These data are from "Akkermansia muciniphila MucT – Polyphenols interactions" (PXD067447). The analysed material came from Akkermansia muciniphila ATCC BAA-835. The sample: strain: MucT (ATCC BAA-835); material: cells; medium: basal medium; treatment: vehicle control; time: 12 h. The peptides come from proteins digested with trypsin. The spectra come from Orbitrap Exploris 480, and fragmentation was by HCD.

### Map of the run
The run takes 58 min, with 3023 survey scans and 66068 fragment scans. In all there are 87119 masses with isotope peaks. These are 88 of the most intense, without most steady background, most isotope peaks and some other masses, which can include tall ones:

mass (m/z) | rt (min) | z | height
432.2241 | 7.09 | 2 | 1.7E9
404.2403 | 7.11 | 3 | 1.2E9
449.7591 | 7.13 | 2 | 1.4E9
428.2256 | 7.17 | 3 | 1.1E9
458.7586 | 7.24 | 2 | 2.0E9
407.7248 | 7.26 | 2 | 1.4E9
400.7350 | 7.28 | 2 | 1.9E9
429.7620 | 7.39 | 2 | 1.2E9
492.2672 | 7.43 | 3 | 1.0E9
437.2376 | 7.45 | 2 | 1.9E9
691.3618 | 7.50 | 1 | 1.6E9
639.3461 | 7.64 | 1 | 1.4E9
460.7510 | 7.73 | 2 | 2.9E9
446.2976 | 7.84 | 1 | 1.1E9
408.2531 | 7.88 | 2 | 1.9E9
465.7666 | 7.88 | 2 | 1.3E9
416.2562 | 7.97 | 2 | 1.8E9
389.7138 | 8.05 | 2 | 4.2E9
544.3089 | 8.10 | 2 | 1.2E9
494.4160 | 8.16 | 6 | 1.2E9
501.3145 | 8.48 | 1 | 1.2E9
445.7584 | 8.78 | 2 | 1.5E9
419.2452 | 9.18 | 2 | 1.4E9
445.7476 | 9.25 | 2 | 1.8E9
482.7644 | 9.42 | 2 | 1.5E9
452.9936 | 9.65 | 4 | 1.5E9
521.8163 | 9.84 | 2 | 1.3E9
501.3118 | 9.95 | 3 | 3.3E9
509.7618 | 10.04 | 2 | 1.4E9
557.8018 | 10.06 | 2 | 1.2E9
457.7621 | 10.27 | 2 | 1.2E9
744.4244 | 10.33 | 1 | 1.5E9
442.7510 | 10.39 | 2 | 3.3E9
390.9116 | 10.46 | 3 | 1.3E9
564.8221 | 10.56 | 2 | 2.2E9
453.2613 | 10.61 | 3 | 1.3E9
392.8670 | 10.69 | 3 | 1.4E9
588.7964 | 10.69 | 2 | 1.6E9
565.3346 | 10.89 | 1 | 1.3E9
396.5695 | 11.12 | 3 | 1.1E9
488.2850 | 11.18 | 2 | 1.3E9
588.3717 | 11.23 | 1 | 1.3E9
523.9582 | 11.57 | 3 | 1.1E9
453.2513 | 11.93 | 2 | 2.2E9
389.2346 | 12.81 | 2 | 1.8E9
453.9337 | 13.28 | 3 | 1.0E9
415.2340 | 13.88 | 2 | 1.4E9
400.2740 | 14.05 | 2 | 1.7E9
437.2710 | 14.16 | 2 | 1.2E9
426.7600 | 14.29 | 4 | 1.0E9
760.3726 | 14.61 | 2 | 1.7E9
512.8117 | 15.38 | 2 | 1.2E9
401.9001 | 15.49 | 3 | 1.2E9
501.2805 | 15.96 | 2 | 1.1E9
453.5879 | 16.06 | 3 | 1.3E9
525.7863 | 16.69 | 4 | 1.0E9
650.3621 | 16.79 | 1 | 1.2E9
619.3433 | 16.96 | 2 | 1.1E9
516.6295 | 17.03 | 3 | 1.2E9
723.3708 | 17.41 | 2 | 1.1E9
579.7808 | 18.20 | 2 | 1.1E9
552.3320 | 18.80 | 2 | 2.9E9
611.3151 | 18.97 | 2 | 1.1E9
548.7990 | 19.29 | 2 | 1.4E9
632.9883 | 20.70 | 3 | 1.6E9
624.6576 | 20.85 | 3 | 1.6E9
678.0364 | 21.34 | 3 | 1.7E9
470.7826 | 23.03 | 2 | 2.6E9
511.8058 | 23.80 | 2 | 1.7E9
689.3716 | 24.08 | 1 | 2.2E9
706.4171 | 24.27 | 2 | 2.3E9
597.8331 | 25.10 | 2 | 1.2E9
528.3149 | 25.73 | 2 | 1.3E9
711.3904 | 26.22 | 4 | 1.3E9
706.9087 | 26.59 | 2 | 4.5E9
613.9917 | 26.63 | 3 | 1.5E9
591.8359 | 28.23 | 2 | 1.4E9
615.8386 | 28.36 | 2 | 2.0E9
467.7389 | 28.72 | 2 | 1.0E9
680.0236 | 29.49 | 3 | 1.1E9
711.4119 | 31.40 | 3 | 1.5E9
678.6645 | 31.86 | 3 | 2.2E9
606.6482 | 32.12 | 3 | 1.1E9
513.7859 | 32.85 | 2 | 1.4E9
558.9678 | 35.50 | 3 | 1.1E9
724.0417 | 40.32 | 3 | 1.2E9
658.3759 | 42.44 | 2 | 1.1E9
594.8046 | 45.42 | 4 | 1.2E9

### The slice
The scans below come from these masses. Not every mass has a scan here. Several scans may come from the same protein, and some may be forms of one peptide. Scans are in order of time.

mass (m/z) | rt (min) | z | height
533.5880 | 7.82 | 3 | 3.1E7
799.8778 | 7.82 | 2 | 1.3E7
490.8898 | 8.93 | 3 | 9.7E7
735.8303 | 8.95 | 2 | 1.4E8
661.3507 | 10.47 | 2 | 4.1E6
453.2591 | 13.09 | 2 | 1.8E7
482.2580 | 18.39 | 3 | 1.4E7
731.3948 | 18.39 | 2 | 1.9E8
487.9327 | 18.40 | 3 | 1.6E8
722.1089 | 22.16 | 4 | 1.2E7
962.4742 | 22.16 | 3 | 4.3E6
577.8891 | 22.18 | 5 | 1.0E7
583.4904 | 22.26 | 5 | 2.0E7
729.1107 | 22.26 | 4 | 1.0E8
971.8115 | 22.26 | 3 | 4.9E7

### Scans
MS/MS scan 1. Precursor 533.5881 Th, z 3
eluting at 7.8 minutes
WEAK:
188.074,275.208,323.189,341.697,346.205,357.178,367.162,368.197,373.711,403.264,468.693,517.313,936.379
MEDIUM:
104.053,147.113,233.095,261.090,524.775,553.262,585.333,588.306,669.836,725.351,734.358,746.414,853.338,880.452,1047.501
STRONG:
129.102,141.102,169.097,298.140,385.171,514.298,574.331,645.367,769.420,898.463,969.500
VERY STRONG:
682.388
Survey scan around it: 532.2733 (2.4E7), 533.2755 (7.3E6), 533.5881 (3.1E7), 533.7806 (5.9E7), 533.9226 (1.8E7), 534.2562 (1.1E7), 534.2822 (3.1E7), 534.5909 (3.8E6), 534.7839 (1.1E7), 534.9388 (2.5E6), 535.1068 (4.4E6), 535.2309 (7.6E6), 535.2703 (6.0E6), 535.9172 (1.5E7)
Peak labels:
mz,ion
147.113,y1
275.208,y2
403.264,y4
517.313,y5
574.331,y6
645.367,y7
323.189,y7++
746.414,y8
373.711,y8++
1047.501,y11
588.306,y12++
669.836,y13++
734.358,y14++
261.090,b2
853.338,b7
129.102,y1-H2O
725.351,y14-H2O++
936.379,b8-H2O
468.693,b8-H2O++
233.095,a2
104.053,Imm-M
First choice: MEYKDDATAGNGAKK (prob. 0.99)

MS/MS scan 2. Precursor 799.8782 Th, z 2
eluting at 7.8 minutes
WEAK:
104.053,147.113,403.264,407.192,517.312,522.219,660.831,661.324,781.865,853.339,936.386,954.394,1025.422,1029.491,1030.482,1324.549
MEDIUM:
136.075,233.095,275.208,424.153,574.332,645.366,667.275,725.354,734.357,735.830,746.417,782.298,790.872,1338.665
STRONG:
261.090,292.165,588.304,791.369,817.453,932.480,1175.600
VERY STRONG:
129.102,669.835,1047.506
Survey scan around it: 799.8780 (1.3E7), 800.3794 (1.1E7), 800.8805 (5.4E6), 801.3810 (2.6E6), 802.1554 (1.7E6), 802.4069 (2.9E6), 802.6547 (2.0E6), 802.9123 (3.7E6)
The same neutral mass as scan 1, in a different charge state and at about the same time. Recurring here: that scan's y5, y6, y7, y8, y11, y12++, y13++ and y14++.
Peak labels:
mz,ion
147.113,y1
275.208,y2
403.264,y4
517.312,y5
574.332,y6
645.366,y7
746.417,y8
817.453,y9
932.480,y10
1047.506,y11
1175.600,y12
588.304,y12++
1338.665,y13
669.835,y13++
734.357,y14++
261.090,b2
424.153,b3
667.275,b5
782.298,b6
853.339,b7
954.394,b8
1025.422,b9
1324.549,b13
129.102,y1-H2O
1029.491,y11-H2O
1030.482,y11-NH3
660.831,y13-H2O++
661.324,y13-NH3++
725.354,y14-H2O++
233.095,a2
790.872,prec-H2O++
791.369,prec-NH3++
292.165,internal-YK
407.192,internal-YKD
522.219,internal-YKDD
104.053,Imm-M
136.075,Imm-Y
First choice: MEYKDDATAGNGAKK (prob. 0.99)

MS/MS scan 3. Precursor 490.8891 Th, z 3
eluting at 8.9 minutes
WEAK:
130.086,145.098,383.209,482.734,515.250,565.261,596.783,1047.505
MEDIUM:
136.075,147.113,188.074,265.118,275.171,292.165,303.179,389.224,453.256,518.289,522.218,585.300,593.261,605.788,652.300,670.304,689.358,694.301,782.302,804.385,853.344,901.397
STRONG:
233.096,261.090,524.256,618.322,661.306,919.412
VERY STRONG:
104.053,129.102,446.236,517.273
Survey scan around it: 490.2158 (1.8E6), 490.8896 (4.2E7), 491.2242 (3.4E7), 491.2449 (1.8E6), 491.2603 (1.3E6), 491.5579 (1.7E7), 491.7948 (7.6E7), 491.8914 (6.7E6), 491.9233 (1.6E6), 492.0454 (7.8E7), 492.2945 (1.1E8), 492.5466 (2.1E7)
Relative to scan 2, this peptide measures about 128.10 Da lighter. The peaks in common include that scan's b2, b6, b7 and y1. Shifted by that mass: that scan's y4 to 275.171 (y3 here), y6 to 446.236 (y5 here), y7 to 517.273 (y6 here), y8 to 618.322 (y7 here), y9 to 689.358 (y8 here).
Peak labels:
mz,ion
147.113,y1
275.171,y3
446.236,y5
517.273,y6
618.322,y7
689.358,y8
804.385,y9
919.412,y10
1047.505,y11
524.256,y11++
605.788,y12++
670.304,y13++
261.090,b2
782.302,b6
853.344,b7
129.102,y1-H2O
130.086,y1-NH3
901.397,y10-H2O
515.250,y11-H2O++
596.783,y12-H2O++
661.306,y13-H2O++
233.096,a2
292.165,internal-YK
522.218,internal-YKDD
104.053,Imm-M
136.075,Imm-Y
First choice: MEYKDDATAGNGAK (prob. 0.99)

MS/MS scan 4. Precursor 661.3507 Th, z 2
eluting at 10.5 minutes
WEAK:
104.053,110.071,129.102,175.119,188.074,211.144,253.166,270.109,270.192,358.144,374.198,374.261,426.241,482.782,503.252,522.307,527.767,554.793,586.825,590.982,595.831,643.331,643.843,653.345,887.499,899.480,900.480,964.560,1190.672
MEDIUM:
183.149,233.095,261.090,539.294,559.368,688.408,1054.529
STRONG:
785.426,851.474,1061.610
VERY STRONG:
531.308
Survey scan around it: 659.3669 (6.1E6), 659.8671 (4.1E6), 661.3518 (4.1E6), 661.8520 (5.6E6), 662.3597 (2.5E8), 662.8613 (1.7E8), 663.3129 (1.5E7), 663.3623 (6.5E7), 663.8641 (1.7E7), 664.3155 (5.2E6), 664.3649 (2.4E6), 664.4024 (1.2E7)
Peak labels:
mz,ion
175.119,y1
559.368,y5
688.408,y6
851.474,y7
426.241,y7++
964.560,y8
482.782,y8++
1061.610,y9
531.308,y9++
595.831,y10++
261.090,b2
358.144,b3
522.307,y9-H2O++
586.825,y10-H2O++
233.095,a2
183.149,internal-PI-CO
211.144,internal-PI
503.252,internal-EPIY
104.053,Imm-M
First choice: MEPIYEGKAKR (prob. 0.99)

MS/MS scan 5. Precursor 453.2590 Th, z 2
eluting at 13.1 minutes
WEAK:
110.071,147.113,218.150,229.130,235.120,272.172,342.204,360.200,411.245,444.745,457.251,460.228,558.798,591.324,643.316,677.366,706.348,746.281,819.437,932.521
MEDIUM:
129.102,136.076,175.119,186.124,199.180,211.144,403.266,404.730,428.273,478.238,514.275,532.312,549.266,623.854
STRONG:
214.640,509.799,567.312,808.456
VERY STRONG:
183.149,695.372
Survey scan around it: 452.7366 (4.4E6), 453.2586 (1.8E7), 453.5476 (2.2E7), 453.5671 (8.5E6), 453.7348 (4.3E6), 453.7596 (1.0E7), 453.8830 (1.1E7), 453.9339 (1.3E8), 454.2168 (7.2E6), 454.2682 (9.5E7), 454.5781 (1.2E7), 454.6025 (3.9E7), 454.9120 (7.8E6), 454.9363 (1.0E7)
Peak labels:
mz,ion
147.113,y1
218.150,y2
403.266,y4
532.312,y5
695.372,y6
808.456,y7
404.730,y7++
211.144,b2
129.102,y1-H2O
677.366,y6-H2O
183.149,a2
444.745,prec-NH3++
186.124,internal-GK
136.076,Imm-Y
First choice: PIYEGKAK (prob. 0.99)

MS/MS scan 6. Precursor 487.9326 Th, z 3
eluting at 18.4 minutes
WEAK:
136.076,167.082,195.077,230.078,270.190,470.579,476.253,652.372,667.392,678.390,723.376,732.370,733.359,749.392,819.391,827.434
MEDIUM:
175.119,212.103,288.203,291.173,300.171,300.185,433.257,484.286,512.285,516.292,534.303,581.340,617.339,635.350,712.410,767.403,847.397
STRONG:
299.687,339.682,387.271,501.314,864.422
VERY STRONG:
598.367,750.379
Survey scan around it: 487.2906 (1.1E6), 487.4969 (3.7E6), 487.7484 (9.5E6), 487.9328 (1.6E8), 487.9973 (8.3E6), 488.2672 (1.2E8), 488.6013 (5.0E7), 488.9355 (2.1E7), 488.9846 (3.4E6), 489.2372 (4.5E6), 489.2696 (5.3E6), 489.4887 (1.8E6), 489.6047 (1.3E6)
Peak labels:
mz,ion
175.119,y1
288.203,y2
387.271,y3
501.314,y4
598.367,y5
299.687,y5++
712.410,y6
827.434,y7
270.190,b2
433.257,b3
534.303,b4
635.350,b5
750.379,b6
864.422,b7
484.286,y4-NH3
581.340,y5-NH3
291.173,y5-NH3++
516.292,b4-H2O
617.339,b5-H2O
732.370,b6-H2O
847.397,b7-NH3
212.103,internal-NP
230.078,internal-DN
136.076,Imm-Y
First choice: RLYTTDNPNVLR (prob. 0.99)

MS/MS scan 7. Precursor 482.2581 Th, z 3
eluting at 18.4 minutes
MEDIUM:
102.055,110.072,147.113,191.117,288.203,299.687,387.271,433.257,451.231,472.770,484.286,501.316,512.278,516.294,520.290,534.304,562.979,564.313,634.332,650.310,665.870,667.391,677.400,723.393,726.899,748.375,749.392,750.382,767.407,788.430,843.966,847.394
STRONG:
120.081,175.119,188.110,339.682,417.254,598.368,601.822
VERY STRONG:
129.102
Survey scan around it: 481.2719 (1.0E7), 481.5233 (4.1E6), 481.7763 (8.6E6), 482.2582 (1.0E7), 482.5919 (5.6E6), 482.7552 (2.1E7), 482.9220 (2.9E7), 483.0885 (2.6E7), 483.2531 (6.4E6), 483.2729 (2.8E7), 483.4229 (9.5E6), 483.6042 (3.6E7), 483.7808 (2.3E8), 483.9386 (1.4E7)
Relative to scan 6, the neutral mass is about 17.02 Da lighter. Shared peaks include scan 6's b4, b6, y1, y2, y3, y4, y5 and y5++. Moved by the same mass: that scan's b7 to 847.394.
Peak labels:
mz,ion
175.119,y1
288.203,y2
387.271,y3
501.316,y4
598.368,y5
299.687,y5++
433.257,b3
534.304,b4
750.382,b6
847.394,b7
484.286,y4-NH3
339.682,y6-NH3++
516.294,b4-H2O
First choice: RLYTTDN(-17.03)PNVLR (prob. 0.90)

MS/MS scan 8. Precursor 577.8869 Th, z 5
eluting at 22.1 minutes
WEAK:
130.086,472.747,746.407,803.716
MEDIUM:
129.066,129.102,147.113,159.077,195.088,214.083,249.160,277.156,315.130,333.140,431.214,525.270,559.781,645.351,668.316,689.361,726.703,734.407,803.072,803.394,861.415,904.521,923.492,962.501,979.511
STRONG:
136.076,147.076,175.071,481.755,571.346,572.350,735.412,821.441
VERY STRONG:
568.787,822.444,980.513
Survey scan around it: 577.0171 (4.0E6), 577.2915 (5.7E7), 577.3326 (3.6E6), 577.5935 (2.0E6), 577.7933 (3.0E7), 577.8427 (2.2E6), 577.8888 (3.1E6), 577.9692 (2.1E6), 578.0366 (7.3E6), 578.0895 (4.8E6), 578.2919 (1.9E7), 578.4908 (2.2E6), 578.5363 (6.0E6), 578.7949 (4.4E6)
Peak labels:
mz,ion
147.113,y1
746.407,y8
726.703,y20+++
803.072,y22+++
277.156,b2
129.102,y1-H2O
130.086,y1-NH3
249.160,a2
136.076,Imm-Y
First choice: LYTTDNPNVLRMEYKDDATAGNGAKK (prob. 0.60)
Another precursor seems to contribute: SSGTSYPDVLK (2+), giving b2 175.071, b4 333.140, y5 571.346, y6 734.407, y7 821.441, y9 979.511

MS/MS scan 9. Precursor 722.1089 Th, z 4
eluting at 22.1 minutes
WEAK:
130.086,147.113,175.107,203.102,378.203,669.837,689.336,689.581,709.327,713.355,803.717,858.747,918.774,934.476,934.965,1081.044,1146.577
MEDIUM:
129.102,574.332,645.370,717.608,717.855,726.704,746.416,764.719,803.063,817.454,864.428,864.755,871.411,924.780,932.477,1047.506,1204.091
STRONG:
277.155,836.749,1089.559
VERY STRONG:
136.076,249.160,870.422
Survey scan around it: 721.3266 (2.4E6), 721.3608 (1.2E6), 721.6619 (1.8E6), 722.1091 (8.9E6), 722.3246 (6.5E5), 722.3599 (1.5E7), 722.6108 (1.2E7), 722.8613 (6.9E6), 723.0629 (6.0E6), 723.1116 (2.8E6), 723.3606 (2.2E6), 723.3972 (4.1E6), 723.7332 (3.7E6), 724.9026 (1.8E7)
Against scan 1, this peptide measures about 1286.66 Da heavier. The peaks in common include scan 1's y1, y6, y7, y8, y11 and y13++.
Peak labels:
mz,ion
147.113,y1
574.332,y6
645.370,y7
746.416,y8
817.454,y9
932.477,y10
1047.506,y11
669.837,y13++
934.476,y17++
1089.559,y20++
726.704,y20+++
1146.577,y21++
764.719,y21+++
1204.091,y22++
803.063,y22+++
836.749,y23+++
870.422,y24+++
924.780,y25+++
277.155,b2
378.203,b3
129.102,y1-H2O
130.086,y1-NH3
1081.044,y20-NH3++
249.160,a2
717.608,prec-H2O++++
717.855,prec-NH3++++
175.107,internal-TT-CO
203.102,internal-TT
136.076,Imm-Y
First choice: LYTTDNPNVLRMEYKDDATAGNGAKK (prob. 0.99)

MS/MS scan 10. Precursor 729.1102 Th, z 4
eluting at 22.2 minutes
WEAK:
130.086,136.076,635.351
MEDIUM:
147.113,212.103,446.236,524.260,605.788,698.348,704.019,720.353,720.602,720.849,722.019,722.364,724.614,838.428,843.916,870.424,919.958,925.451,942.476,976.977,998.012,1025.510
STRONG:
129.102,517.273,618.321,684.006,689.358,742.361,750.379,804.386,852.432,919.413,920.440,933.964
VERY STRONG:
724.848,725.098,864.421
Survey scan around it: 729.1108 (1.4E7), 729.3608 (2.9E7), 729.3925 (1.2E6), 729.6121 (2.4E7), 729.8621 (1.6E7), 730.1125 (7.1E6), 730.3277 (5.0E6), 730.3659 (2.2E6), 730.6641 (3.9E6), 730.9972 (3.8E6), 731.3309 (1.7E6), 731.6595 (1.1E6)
Compared with scan 3, this peptide measures about 1442.77 Da heavier. Shared peaks include scan 3's y5, y6, y7, y8, y9, y10, y11++ and y12++.
Peak labels:
mz,ion
147.113,y1
446.236,y5
517.273,y6
618.321,y7
689.358,y8
804.386,y9
919.413,y10
524.260,y11++
605.788,y12++
870.424,y16++
919.958,y17++
976.977,y18++
1025.510,y19++
684.006,y19+++
722.019,y20+++
635.351,b5
750.379,b6
864.421,b7
852.432,b14++
933.964,b15++
998.012,b16++
704.019,b17+++
742.361,b18+++
129.102,y1-H2O
130.086,y1-NH3
843.916,b14-NH3++
925.451,b15-NH3++
724.614,prec-H2O++++
724.848,prec-NH3++++
212.103,internal-NP
136.076,Imm-Y
725.098,prec-NH3++++ iso1
First choice: RLYTTDNPNVLRMEYKDDATAGNGAK (prob. 0.99)

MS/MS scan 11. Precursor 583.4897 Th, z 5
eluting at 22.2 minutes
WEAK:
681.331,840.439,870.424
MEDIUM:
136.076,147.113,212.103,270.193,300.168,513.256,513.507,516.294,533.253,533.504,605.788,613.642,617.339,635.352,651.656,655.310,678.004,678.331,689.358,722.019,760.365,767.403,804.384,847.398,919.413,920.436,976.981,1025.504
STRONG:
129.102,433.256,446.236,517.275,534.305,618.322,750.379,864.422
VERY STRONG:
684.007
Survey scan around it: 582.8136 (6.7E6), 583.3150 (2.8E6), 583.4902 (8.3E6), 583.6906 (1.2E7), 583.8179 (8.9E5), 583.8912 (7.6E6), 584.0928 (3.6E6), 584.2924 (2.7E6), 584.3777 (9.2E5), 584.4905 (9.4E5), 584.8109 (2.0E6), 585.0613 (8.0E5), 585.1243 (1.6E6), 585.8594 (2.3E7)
The same neutral mass as scan 10, in a different charge state and at about the same time. Recurring here: that scan's y9, y10, y12++, y16++, y18++, y19++, y19+++ and y20+++.
Peak labels:
mz,ion
147.113,y1
446.236,y5
517.275,y6
618.322,y7
689.358,y8
804.384,y9
919.413,y10
605.788,y12++
870.424,y16++
613.642,y17+++
976.981,y18++
651.656,y18+++
1025.504,y19++
684.007,y19+++
722.019,y20+++
760.365,y21+++
270.193,b2
433.256,b3
534.305,b4
635.352,b5
750.379,b6
864.422,b7
129.102,y1-H2O
516.294,b4-H2O
617.339,b5-H2O
847.398,b7-NH3
212.103,internal-NP
136.076,Imm-Y
First choice: RLYTTDNPNVLRMEYKDDATAGNGAK (prob. 0.99)

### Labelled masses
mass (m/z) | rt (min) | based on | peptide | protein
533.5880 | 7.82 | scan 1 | MEYKDDATAGNGAKK | purC
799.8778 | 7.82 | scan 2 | MEYKDDATAGNGAKK | purC
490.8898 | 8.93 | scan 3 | MEYKDDATAGNGAK | purC
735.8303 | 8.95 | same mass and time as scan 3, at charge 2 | MEYKDDATAGNGAK | purC
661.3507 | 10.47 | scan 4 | MEPIYEGKAKR | purC
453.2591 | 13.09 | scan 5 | PIYEGKAK | purC
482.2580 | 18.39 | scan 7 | RLYTTDN(-17.03)PNVLR | purC
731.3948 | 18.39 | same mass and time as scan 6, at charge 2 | RLYTTDNPNVLR | purC
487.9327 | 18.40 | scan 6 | RLYTTDNPNVLR | purC
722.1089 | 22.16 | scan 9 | LYTTDNPNVLRMEYKDDATAGNGAKK | purC
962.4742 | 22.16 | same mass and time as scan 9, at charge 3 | LYTTDNPNVLRMEYKDDATAGNGAKK | purC
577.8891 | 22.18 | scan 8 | LYTTDNPNVLRMEYKDDATAGNGAKK (uncertain) | purC, if the peptide is right
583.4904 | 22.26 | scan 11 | RLYTTDNPNVLRMEYKDDATAGNGAK | purC
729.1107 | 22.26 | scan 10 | RLYTTDNPNVLRMEYKDDATAGNGAK | purC
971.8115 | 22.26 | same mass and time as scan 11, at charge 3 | RLYTTDNPNVLRMEYKDDATAGNGAK | purC

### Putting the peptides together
- Scans 1, 2, 3, 4, 5, 6, 7, 9, 10 and 11: 7 peptides of Phosphoribosylaminoimidazole-succinocarboxamide synthase (purC, B2UP00). These scans cover residues 1-37 of its 236 residues. Scan 8 may belong here too.